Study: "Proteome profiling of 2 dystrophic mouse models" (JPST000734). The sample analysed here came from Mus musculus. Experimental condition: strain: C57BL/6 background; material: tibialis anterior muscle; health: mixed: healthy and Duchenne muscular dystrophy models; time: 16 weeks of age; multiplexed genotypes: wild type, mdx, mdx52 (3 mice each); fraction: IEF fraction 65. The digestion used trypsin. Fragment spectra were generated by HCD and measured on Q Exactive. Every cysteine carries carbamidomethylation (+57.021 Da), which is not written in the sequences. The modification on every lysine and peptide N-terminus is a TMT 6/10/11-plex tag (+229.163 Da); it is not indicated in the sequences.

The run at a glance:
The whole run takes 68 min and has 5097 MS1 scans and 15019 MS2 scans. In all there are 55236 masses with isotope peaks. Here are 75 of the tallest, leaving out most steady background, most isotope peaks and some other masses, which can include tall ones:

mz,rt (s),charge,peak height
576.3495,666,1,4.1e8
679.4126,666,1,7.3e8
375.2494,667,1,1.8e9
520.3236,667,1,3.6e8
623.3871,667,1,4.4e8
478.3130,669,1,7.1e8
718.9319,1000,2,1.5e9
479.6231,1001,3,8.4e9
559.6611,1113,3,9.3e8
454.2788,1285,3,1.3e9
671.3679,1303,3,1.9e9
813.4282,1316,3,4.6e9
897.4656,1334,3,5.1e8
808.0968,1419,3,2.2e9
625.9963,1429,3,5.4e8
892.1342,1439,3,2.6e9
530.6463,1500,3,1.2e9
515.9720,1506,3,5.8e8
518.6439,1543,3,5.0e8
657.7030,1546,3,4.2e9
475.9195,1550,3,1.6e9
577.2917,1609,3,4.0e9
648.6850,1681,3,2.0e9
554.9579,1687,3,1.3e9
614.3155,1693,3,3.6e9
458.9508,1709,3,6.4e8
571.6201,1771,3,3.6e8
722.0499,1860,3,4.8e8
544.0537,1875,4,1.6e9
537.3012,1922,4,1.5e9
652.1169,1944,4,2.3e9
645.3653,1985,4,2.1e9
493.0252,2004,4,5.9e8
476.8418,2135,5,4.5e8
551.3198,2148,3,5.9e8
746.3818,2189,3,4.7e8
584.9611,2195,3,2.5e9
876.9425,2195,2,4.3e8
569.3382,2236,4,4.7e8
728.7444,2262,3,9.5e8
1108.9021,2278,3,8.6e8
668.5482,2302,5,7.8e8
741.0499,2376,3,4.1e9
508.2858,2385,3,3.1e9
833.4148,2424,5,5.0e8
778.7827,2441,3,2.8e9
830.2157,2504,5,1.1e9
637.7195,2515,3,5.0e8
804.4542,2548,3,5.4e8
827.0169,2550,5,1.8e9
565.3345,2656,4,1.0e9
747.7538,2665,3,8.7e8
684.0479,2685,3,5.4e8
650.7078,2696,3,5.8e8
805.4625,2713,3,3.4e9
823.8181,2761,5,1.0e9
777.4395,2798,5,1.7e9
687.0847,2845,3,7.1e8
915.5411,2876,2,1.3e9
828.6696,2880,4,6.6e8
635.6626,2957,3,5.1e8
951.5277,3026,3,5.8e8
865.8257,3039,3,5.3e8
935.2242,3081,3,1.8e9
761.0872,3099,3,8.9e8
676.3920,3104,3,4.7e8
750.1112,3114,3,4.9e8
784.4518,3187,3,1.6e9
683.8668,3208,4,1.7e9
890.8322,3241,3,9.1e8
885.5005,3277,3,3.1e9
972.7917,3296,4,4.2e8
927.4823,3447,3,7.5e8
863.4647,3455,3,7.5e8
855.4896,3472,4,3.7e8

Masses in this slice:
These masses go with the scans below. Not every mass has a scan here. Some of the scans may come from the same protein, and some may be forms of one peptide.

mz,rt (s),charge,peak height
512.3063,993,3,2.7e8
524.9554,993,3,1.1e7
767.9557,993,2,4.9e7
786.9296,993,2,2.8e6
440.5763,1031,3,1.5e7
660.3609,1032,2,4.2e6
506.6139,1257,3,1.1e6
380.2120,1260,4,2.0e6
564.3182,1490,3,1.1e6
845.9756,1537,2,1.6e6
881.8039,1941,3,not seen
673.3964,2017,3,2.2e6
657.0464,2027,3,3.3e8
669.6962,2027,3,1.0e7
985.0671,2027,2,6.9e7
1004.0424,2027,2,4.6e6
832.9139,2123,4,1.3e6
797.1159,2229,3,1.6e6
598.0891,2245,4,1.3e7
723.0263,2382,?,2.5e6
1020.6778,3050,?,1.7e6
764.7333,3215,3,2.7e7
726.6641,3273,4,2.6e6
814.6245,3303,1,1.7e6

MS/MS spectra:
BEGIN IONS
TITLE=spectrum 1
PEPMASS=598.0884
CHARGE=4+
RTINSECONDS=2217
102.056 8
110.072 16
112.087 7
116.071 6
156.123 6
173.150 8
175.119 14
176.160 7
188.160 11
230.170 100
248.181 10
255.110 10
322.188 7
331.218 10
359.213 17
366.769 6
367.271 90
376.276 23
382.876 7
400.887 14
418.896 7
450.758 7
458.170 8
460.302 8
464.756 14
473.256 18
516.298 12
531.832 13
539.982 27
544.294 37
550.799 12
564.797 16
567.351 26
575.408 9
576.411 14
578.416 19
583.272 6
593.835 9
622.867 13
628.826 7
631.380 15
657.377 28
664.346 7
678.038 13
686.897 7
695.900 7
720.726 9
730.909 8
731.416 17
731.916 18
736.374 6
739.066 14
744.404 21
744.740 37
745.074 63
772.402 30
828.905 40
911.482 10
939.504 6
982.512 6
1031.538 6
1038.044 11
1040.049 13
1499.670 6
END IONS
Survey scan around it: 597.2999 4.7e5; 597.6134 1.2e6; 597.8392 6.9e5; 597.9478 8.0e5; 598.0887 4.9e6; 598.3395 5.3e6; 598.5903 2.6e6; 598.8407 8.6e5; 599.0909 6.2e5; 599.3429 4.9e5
Best match: ENAIDRAEQAE[+14.0157]ADKK
Conf.: low, 45%
Alternatives: ENALDRAEQAE[+14.0157]ADKK [low, 45%]
The sequence fits with Ile and with Leu.
From: Tropomyosin alpha-1 chain (Tpm1, P58771) (or a close relative)
Ion assignments for the leading candidate: 102.056 imm. E; 112.087 imm. R-NH3; 230.170 tag ion; 331.218 a1; 359.213 b1; 367.271 y2^2; 376.276 y1; 460.302 y4^2; 464.756 b6^2; 473.256 b2; 516.298 a3; 531.832 y5^2; 539.982 y10^3; 544.294 b3; 564.797 b8^2; 567.351 y6^2; 593.835 precursor-NH3^4; 622.867 y7-NH3^2; 628.826 b9^2; 631.380 y7^2; 657.377 b4; 664.346 b10^2; 686.897 y8-H2O^2; 695.900 y8^2; 731.416 y9^2; 731.916 y9^2+i; 744.404 a5; 772.402 b5; 828.905 b13^2; 911.482 b6-NH3; 982.512 b7-NH3

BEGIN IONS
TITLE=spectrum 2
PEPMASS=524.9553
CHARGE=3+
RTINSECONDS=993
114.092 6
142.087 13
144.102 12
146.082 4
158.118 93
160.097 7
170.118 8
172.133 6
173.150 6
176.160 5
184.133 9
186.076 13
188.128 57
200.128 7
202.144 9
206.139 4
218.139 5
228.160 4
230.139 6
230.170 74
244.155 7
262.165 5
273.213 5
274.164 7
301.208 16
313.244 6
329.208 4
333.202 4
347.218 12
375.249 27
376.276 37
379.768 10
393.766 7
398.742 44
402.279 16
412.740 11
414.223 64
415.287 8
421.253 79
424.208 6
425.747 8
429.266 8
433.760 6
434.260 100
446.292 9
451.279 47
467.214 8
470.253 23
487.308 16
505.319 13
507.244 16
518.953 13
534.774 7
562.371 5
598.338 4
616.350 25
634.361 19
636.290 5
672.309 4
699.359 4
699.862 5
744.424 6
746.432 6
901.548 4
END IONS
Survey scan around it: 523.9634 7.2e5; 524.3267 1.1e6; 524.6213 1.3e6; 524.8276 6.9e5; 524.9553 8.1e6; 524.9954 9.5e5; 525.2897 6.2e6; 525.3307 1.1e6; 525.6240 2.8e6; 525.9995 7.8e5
Best match: AQKDEEK, carrying a calcium ion in place of two protons (+37.947 Da) at an undetermined site
Conf.: high, 90%
From: Tropomyosin alpha-1 chain (Tpm1, P58771)
Ion assignments: 230.170 tag ion; 244.155 y2-H2O^2; 273.213 a1; 301.208 b1; 376.276 y1; 393.766 b3^2; 429.266 b2; 451.279 b4^2; 487.308 y2-H2O; 505.319 y2; 518.953 precursor-H2O^3; 534.774 b5^2; 672.309 y3; 901.548 b4

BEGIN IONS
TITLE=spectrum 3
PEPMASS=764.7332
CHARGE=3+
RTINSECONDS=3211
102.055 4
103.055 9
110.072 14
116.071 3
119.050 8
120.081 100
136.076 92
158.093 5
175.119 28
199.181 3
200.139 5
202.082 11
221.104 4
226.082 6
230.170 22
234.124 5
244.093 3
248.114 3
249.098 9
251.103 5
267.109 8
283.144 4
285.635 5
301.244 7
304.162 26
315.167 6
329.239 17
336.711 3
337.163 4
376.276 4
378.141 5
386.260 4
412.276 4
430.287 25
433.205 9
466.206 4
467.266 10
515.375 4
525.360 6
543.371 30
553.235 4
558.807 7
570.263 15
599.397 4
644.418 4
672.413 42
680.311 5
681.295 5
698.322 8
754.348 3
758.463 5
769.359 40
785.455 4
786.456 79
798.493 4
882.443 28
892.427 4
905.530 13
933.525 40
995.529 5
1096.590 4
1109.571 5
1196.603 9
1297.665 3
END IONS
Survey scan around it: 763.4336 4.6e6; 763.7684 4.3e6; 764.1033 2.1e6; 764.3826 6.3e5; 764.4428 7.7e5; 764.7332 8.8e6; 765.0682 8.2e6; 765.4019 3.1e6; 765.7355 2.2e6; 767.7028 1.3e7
Best match: VTLENFYSNLIAQHEER
Conf.: very high, 99%
From: Serine/threonine-protein kinase 38 (Stk38, Q91VJ4)
Ion assignments: 102.055 imm. E; 110.072 imm. H; 120.081 imm. F; 136.076 imm. Y; 158.093 y1-NH3; 175.119 y1; 202.082 int SN; 226.082 int EN-H2O; 230.170 tag ion; 244.093 int EN; 249.098 int HE-H2O; 251.103 int YS; 267.109 int HE; 285.635 y4^2; 301.244 a1; 304.162 y2; 315.167 int SNL; 329.239 b1; 337.163 int AQH; 412.276 b2-H2O; 430.287 b2; 433.205 y3; 466.206 int AQHE; 515.375 a3; 525.360 b3-H2O; 543.371 b3; 553.235 y4-NH3; 570.263 y4; 644.418 a4; 672.413 b4; 680.311 y5-H2O; 681.295 y5-NH3; 698.322 y5; 758.463 a5; 769.359 y6; 786.456 b5; 882.443 y7; 905.530 a6; 933.525 b6; 995.529 y8; 1096.590 b7; 1109.571 y9; 1196.603 y10; 1297.665 b9

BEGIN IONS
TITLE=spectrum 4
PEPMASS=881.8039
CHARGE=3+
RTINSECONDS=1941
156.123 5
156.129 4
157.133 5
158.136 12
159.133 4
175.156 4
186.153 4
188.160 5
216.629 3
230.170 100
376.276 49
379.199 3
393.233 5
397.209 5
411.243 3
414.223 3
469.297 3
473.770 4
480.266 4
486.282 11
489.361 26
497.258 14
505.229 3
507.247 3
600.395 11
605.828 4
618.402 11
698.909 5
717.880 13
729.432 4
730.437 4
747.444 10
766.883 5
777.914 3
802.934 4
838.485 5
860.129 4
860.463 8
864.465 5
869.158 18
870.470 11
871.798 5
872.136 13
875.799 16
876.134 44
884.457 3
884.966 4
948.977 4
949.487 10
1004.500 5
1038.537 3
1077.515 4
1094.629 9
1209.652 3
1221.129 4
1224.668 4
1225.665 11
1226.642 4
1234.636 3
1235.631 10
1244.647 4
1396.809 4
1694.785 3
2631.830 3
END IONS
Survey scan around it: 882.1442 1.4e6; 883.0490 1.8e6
Best match: YSQKEDKYEEEIK with a calcium ion in place of two protons (+37.947 Da) (unlocalised)
Conf.: high, 90%
From: Tropomyosin alpha-1 chain (Tpm1, P58771) (or a close relative)
Ion assignments: 230.170 tag ion; 376.276 y1; 393.233 b1; 480.266 b2; 489.361 y2; 600.395 y3-H2O; 618.402 y3; 698.909 y7^2; 729.432 y4-H2O; 747.444 y4; 766.883 y8-NH3^2; 802.934 b7^2; 875.799 precursor-H2O^3; 876.134 precursor-NH3^3; 884.457 b8^2; 884.966 b8^2+i; 948.977 b9^2; 1004.500 b10-H2O^2; 1094.629 b5; 1396.809 y7

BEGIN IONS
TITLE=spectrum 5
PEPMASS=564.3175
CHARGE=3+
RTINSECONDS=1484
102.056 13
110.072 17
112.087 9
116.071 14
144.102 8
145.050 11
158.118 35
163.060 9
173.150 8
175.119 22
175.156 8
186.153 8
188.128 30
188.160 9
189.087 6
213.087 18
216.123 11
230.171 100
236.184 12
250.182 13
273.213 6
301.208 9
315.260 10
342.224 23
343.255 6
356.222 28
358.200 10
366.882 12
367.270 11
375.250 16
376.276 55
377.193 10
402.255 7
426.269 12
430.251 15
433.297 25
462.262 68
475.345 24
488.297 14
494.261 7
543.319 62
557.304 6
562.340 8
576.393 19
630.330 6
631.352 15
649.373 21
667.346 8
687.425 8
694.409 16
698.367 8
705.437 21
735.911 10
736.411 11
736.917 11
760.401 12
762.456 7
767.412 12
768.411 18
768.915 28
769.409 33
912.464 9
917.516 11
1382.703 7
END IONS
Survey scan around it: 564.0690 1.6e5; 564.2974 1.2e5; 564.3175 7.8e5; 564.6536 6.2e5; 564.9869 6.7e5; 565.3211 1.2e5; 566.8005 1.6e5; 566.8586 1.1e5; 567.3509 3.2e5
Best match: AEERAE[+14.0157]LSEGK
Conf.: high, 90%
From: Tropomyosin alpha-1 chain (Tpm1, P58771)
Ion assignments: 102.056 imm. E; 112.087 imm. R-NH3; 230.171 tag ion; 273.213 a1; 301.208 b1; 358.200 b4^2; 376.276 y1; 402.255 a2; 430.251 b2; 433.297 y2; 562.340 y3; 631.352 y9^2; 649.373 y4; 698.367 b4-NH3; 762.456 y5; 769.409 b5-NH3; 912.464 b6-NH3

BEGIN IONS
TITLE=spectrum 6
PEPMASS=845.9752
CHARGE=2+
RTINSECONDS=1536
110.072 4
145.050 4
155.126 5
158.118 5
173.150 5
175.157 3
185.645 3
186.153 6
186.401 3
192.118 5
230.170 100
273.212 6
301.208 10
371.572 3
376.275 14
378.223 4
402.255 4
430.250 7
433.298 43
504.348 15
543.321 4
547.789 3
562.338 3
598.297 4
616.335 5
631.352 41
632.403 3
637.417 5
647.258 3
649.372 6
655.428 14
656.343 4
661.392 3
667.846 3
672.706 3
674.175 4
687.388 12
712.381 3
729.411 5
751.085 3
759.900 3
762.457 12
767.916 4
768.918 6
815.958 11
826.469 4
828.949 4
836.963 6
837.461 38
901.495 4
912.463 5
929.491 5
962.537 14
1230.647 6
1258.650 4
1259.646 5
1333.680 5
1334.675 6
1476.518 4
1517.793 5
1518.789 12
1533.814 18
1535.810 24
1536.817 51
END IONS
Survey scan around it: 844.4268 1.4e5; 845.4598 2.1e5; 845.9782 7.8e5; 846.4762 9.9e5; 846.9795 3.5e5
Same neutral mass as scan 5, at another charge. A modification may sit on another residue here, which would move the fragments between the two sites. Recurring here: that scan's b1, b2, y1, y2, y3, y4, y5 and y9^2.
Best match: AEE[+14.0157]RAELSEGK
Conf.: moderate, 75%
Alternatives: AEER[+14.0157]AELSEGK [very low, 10%]; something else [very low, 15%]
Too few site-determining ions to place the modification firmly.
From: Tropomyosin alpha-1 chain (Tpm1, P58771)
Ion assignments for the leading candidate: 230.170 tag ion; 273.212 a1; 301.208 b1; 376.275 y1; 402.255 a2; 430.250 b2; 433.298 y2; 562.338 y3; 631.352 y9^2; 649.372 y4; 712.381 b4-NH3; 729.411 b4; 762.457 y5; 836.963 precursor-H2O^2; 837.461 precursor-NH3^2; 901.495 a6; 912.463 b6-NH3; 929.491 b6; 962.537 y7; 1230.647 a9; 1258.650 b9; 1259.646 b9+i

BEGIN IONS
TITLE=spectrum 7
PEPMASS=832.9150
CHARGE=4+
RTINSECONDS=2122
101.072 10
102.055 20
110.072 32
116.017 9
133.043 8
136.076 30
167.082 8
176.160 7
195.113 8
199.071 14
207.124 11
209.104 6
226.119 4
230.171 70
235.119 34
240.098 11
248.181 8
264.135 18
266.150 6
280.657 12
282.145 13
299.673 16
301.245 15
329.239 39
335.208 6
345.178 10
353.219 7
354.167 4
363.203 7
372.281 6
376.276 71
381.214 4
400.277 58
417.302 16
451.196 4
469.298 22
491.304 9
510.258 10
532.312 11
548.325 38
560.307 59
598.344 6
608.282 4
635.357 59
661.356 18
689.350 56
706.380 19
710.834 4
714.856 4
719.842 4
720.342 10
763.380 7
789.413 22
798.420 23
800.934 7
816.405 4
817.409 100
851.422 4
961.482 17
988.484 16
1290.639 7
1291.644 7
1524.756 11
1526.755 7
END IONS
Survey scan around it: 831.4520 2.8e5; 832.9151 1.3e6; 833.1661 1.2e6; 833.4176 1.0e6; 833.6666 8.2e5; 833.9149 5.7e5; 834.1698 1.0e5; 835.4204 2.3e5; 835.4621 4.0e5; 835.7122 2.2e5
Best match: VACEQPPSVENGVAHPHSEIYYSGDK
Conf.: very high, 99%
From: Coagulation factor XIII B chain (F13b, Q07968)
Ion assignments: 101.072 imm. Q; 102.055 imm. E; 110.072 imm. H; 133.043 imm. C(cam); 136.076 imm. Y; 195.113 int PP; 207.124 int HP-CO; 209.104 int AH; 226.119 int QP; 230.171 tag ion; 235.119 int HP; 264.135 int PPS-H2O; 266.150 y3-NH3^2; 282.145 int PPS; 301.245 a1; 329.239 b1; 372.281 a2; 376.276 y1; 381.214 int PPSV; 400.277 b2; 451.196 int PHSE; 491.304 y2; 510.258 int PPSVE; 532.312 a3; 548.325 y3; 560.307 b3; 635.357 y4; 661.356 a4; 689.350 b4; 789.413 a5; 798.420 y5; 817.409 b5; 961.482 y6; 1290.639 y9; 1291.644 y9+i; 1524.756 y11

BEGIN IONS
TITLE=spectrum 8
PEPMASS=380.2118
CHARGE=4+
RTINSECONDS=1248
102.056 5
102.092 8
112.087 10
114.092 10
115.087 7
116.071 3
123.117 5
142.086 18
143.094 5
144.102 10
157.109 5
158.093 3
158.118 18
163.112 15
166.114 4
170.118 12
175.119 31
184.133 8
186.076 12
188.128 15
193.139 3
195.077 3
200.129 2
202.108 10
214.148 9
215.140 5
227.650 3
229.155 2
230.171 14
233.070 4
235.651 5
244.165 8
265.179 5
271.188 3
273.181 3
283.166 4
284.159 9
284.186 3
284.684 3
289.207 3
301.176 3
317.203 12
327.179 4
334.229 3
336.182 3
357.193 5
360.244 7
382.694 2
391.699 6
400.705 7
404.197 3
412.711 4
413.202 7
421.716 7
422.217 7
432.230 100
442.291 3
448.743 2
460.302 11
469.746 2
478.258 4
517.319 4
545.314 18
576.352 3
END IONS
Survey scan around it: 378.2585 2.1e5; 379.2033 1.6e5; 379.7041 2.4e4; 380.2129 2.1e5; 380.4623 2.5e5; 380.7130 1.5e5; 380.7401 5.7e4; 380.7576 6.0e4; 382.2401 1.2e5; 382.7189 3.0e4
Best match: SDLLEEDRRR
Conf.: high, 90%
From: Ras-related protein Rab-24 (Rab24, P35290)
Ion assignments: 102.056 imm. E; 112.087 imm. R-NH3; 157.109 y1-H2O; 158.093 y1-NH3; 163.112 y3^3; 166.114 y2^2; 175.119 y1; 230.171 tag ion; 235.651 y3-NH3^2; 244.165 y3^2; 289.207 a1; 317.203 b1; 357.193 y5-H2O^2; 421.716 y6-H2O^2; 422.217 y6-H2O^2+i; 432.230 b2; 478.258 y7-H2O^2; 517.319 a3; 545.314 b3

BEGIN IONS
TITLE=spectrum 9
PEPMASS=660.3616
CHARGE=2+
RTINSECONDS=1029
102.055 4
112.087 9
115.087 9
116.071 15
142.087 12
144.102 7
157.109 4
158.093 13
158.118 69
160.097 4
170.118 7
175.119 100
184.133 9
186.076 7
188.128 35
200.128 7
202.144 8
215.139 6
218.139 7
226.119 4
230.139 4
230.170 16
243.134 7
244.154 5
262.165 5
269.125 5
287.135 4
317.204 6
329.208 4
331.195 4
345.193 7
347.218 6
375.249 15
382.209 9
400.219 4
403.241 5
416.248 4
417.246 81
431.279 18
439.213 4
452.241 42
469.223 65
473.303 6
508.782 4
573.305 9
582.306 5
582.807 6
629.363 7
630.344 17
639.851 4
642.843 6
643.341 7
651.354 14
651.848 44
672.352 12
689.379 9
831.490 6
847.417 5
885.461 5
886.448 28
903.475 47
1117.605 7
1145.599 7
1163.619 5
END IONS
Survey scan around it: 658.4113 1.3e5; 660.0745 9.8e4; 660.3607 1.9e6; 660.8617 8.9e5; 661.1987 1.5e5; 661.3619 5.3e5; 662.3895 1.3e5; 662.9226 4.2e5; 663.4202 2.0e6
Best match: SRSEVDLER
Conf.: very high, 99%
From: GMP reductase 1 (Gmpr, Q9DCZ1)
Ion assignments: 102.055 imm. E; 112.087 imm. R-NH3; 157.109 y1-H2O; 158.093 y1-NH3; 175.119 y1; 215.139 int LE-CO; 230.170 tag ion; 243.134 int LE; 287.135 y2-NH3; 317.204 b1; 345.193 b4^2; 400.219 y3-NH3; 417.246 y3; 452.241 b6^2; 473.303 b2; 508.782 b7^2; 573.305 b8^2; 651.354 precursor-H2O^2; 651.848 precursor-NH3^2; 672.352 b4-NH3; 689.379 b4; 847.417 y7; 885.461 b6-H2O; 886.448 b6-NH3; 903.475 b6; 1117.605 a8; 1145.599 b8

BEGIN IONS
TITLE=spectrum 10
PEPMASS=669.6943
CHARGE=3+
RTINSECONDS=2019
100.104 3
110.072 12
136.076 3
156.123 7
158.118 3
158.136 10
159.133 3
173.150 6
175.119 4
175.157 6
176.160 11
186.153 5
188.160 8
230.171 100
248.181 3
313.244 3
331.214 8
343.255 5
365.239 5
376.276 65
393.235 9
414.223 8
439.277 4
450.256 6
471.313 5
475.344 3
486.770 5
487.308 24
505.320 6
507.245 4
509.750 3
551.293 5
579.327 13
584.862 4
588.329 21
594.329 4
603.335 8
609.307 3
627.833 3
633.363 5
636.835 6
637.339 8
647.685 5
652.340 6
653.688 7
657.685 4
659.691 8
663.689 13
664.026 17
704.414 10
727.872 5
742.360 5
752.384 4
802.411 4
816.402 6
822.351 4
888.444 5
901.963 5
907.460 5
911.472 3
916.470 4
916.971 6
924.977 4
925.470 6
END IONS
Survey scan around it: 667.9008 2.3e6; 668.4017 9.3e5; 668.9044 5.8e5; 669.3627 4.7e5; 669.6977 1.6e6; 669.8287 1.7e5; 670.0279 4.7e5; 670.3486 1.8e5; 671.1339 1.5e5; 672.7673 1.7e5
Best match: YSEALKDAQEK and a calcium ion in place of two protons (+37.947 Da), position not fixed by the fragments
Conf.: high, 90%
From: Tropomyosin alpha-1 chain (Tpm1, P58771) (or a close relative)
Ion assignments: 136.076 imm. Y; 230.171 tag ion; 365.239 a1; 376.276 y1; 393.235 b1; 487.308 y2-H2O; 505.320 y2; 609.307 b3; 652.340 b7^2; 663.689 precursor-H2O^3; 664.026 precursor-NH3^3; 704.414 y4; 816.402 b10^2

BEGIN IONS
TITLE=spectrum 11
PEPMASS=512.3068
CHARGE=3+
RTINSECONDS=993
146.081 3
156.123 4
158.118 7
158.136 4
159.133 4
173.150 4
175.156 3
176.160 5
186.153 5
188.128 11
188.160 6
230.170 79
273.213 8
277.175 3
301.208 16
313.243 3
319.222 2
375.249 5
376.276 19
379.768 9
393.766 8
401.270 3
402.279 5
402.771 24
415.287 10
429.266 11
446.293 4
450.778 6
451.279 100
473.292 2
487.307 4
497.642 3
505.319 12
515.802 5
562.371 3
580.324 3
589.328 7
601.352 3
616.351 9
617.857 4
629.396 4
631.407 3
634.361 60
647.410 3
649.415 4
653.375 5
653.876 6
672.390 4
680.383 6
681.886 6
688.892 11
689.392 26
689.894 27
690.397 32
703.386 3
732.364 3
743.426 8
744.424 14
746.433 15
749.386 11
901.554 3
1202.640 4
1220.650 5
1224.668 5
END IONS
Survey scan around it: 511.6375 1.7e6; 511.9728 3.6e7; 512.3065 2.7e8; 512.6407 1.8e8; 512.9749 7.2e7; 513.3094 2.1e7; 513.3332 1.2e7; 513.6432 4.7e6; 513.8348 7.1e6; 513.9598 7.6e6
Against scan 2, the neutral mass is about 37.95 Da lighter. Shared peaks include that scan's b1, b2, b3^2, b4, b4^2, y1 and y2. Shifted by that mass, divided by the ion's charge: scan 2's b5^2 to 515.802, y3 to 634.361.
Best match: AQKDEEK
Conf.: very high, 99%
From: Tropomyosin alpha-1 chain (Tpm1, P58771)
Ion assignments: 230.170 tag ion; 273.213 a1; 301.208 b1; 376.276 y1; 393.766 b3^2; 401.270 a2; 429.266 b2; 451.279 b4^2; 473.292 int KD; 487.307 y2-H2O; 505.319 y2; 515.802 b5^2; 580.324 b6^2; 601.352 int QKD; 616.351 y3-H2O; 617.857 y6^2; 634.361 y3; 732.364 y4-NH3; 749.386 y4; 901.554 b4

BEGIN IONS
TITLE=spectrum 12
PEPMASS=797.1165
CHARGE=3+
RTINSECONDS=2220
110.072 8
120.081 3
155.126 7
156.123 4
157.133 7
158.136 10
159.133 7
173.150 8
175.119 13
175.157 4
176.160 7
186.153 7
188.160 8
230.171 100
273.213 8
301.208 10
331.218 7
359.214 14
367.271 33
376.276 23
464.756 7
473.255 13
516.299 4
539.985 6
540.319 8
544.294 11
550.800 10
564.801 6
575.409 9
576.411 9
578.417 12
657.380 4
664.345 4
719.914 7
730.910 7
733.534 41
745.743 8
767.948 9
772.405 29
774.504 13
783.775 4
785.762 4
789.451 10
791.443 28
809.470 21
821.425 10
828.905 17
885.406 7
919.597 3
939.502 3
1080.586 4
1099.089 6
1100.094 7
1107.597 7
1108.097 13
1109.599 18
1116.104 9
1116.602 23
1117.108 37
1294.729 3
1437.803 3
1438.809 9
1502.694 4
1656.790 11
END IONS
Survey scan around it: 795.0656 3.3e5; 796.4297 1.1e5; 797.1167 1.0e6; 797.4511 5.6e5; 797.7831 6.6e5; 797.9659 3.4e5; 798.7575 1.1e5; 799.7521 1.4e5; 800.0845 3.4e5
Best match: ENAIDRAEQAE[+14.0157]ADKK
Conf.: low, 45%
Alternatives: ENALDRAEQAE[+14.0157]ADKK [low, 45%]
The sequence fits with Ile and with Leu.
From: Tropomyosin alpha-1 chain (Tpm1, P58771) (or a close relative)
Ion assignments for the leading candidate: 230.171 tag ion; 331.218 a1; 359.214 b1; 367.271 y2^2; 376.276 y1; 464.756 b6^2; 473.255 b2; 516.299 a3; 544.294 b3; 564.801 b8^2; 657.380 b4; 664.345 b10^2; 733.534 y2; 772.405 b5; 791.443 precursor-NH3^3; 809.470 y10^2; 828.905 b13^2; 919.597 y4; 1656.790 b13

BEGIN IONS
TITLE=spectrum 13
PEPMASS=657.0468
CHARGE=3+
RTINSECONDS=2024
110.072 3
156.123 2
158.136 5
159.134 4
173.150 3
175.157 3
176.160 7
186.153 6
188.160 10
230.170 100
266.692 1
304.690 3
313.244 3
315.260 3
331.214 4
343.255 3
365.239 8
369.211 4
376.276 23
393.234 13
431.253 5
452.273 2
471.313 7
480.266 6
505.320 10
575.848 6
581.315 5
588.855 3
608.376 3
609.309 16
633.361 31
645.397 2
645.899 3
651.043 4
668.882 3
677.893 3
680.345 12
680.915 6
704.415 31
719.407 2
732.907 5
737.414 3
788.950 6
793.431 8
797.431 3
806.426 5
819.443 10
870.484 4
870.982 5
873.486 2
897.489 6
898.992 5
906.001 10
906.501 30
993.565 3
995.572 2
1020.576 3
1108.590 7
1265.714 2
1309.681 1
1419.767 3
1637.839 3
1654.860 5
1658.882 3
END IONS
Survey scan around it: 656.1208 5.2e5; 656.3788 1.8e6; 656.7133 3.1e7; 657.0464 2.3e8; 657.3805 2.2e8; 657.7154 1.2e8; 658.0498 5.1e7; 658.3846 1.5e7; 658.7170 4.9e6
Relative to scan 10, the neutral mass is about 37.94 Da lighter. The peaks in common include scan 10's b1, b3, y1, y2 and y4. Shifted by that mass, divided by the ion's charge: that scan's b7^2 to 633.361, b10^2 to 797.431.
Best match: YSEALKDAQEK
Conf.: very high, 99%
From: Tropomyosin alpha-1 chain (Tpm1, P58771) (or a close relative)
Ion assignments: 230.170 tag ion; 365.239 a1; 376.276 y1; 393.234 b1; 452.273 a2; 480.266 b2; 505.320 y2; 575.848 b6^2; 581.315 a3; 588.855 y6^2; 609.309 b3; 633.361 b7^2; 645.397 y7^2; 645.899 y7^2+i; 651.043 precursor-H2O^3; 668.882 b8^2; 680.345 b4; 680.915 y8^2; 704.415 y4; 732.907 b9^2; 788.950 y10^2; 793.431 b5; 797.431 b10^2; 819.443 y5; 1265.714 b7

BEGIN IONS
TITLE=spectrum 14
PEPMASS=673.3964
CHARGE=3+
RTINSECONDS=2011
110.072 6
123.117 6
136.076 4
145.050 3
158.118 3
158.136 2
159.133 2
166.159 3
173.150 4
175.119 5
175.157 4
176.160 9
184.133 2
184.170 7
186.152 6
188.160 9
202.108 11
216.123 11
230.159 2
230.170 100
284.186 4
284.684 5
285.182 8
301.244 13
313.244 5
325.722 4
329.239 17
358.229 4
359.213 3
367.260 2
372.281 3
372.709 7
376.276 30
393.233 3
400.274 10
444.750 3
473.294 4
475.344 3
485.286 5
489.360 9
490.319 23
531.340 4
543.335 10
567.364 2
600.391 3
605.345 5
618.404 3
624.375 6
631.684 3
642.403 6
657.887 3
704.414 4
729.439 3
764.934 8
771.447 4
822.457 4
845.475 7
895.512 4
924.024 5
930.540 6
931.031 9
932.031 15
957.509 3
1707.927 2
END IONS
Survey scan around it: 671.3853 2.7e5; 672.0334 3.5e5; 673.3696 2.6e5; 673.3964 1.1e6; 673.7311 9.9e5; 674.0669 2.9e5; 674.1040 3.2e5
Best match: VAE[+14.0157]VEGEKVDNK
Conf.: high, 90%
From: Mitochondrial proton/calcium exchanger protein (Letm1, Q9Z2I0)
Ion assignments: 230.170 tag ion; 301.244 a1; 329.239 b1; 372.281 a2; 376.276 y1; 400.274 b2; 473.294 y2-NH3; 490.319 y2; 531.340 y5^2; 543.335 b3; 605.345 y3; 624.375 y7^2; 642.403 b4; 657.887 b8^2; 704.414 y4; 764.934 b10^2; 771.447 b5; 845.475 y11^2; 957.509 b7

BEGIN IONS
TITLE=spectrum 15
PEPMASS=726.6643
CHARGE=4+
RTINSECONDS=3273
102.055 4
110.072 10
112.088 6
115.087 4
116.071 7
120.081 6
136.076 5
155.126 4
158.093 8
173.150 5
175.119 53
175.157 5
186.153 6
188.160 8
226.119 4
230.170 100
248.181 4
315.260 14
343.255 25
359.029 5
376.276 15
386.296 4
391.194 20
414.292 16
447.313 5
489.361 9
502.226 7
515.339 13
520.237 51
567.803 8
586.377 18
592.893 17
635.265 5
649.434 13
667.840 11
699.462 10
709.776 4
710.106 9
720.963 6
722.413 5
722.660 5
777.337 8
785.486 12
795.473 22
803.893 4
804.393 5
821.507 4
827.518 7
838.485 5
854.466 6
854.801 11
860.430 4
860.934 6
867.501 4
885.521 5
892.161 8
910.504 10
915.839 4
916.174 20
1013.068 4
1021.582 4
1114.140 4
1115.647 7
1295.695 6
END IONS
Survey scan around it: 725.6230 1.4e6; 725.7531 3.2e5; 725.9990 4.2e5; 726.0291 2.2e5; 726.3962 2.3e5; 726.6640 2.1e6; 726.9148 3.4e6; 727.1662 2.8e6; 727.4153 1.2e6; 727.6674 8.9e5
Best match: LATALQKLE[+14.0157]EAEKAADESER
Conf.: moderate, 80%
Alternatives: LATALQKLEE[+14.0157]AEKAADESER [very low, 10%]
Too few site-determining ions to place the modification firmly.
From: Tropomyosin alpha-1 chain (Tpm1, P58771) (or a close relative)
Ion assignments for the leading candidate: 102.055 imm. E; 112.088 imm. R-NH3; 158.093 y1-NH3; 175.119 y1; 230.170 tag ion; 315.260 a1; 343.255 b1; 386.296 a2; 391.194 y3; 414.292 b2; 502.226 y4-H2O; 515.339 b3; 520.237 y4; 567.803 y8^2; 586.377 b4; 592.893 b7^2; 635.265 y5; 649.434 b8^2; 667.840 y10^2; 699.462 b5; 709.776 b13^3; 710.106 b13^3+i; 720.963 b9^2; 722.413 precursor-NH3^4; 722.660 precursor-NH3^4+i; 777.337 y7; 785.486 b10^2; 795.473 b16^3; 803.893 y12^2; 804.393 y12^2+i; 827.518 b6; 838.485 b17^3; 854.466 y19^3; 854.801 y19^3+i; 860.430 y13^2; 860.934 y13^2+i; 867.501 b18^3; 885.521 b12^2; 910.504 b19^3

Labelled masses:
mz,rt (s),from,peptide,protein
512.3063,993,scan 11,AQKDEEK,Tpm1
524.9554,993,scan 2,"AQKDEEK plus a calcium ion in place of two protons (+37.947 Da), site not determined",Tpm1
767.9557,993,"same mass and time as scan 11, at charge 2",AQKDEEK,Tpm1
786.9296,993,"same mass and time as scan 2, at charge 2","AQKDEEK, carrying a calcium ion in place of two protons (+37.947 Da) at an undetermined site",Tpm1
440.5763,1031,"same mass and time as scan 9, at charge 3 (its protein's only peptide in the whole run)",SRSEVDLER,Gmpr (rests on one peptide)
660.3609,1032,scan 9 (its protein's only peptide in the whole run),SRSEVDLER,Gmpr (rests on one peptide)
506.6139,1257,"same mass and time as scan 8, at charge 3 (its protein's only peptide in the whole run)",SDLLEEDRRR,Rab24 (rests on one peptide)
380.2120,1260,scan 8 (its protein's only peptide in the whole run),SDLLEEDRRR,Rab24 (rests on one peptide)
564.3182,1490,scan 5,AEERAE[+14.0157]LSEGK,Tpm1
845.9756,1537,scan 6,AEE[+14.0157]RAELSEGK (site uncertain),Tpm1
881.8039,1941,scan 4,YSQKEDKYEEEIK with a calcium ion in place of two protons (+37.947 Da); the site is not settled,Tpm1 (or a close relative)
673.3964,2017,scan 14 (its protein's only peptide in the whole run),VAE[+14.0157]VEGEKVDNK,Letm1 (rests on one peptide)
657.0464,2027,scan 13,YSEALKDAQEK,Tpm1 (or a close relative)
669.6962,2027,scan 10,YSEALKDAQEK with a calcium ion in place of two protons (+37.947 Da); the site is not settled,Tpm1 (or a close relative)
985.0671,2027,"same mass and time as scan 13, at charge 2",YSEALKDAQEK,Tpm1 (or a close relative)
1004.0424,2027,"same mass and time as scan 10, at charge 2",YSEALKDAQEK with a calcium ion in place of two protons (+37.947 Da); the site is not settled,Tpm1 (or a close relative)
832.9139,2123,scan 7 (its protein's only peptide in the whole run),VACEQPPSVENGVAHPHSEIYYSGDK,F13b (rests on one peptide)
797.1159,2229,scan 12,ENAIDRAEQAE[+14.0157]ADKK (I or L uncertain),Tpm1 (or a close relative)
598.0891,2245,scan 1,ENAIDRAEQAE[+14.0157]ADKK (I or L uncertain),Tpm1 (or a close relative)
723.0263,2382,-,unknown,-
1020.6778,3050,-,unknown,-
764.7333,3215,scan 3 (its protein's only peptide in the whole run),VTLENFYSNLIAQHEER,Stk38 (rests on one peptide)
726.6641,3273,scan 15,LATALQKLE[+14.0157]EAEKAADESER (site uncertain),Tpm1 (or a close relative)
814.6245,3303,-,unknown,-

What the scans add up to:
- Scans 1, 2, 4, 5, 6, 10, 11, 12, 13 and 15: 6 peptides of Tropomyosin alpha-1 chain (Tpm1, P58771). These scans cover residues 16-30, 60-70, 106-125, 134-140, 179-189 and 214-226 of its 284 residues. 4 of the peptides could also come from a close relative.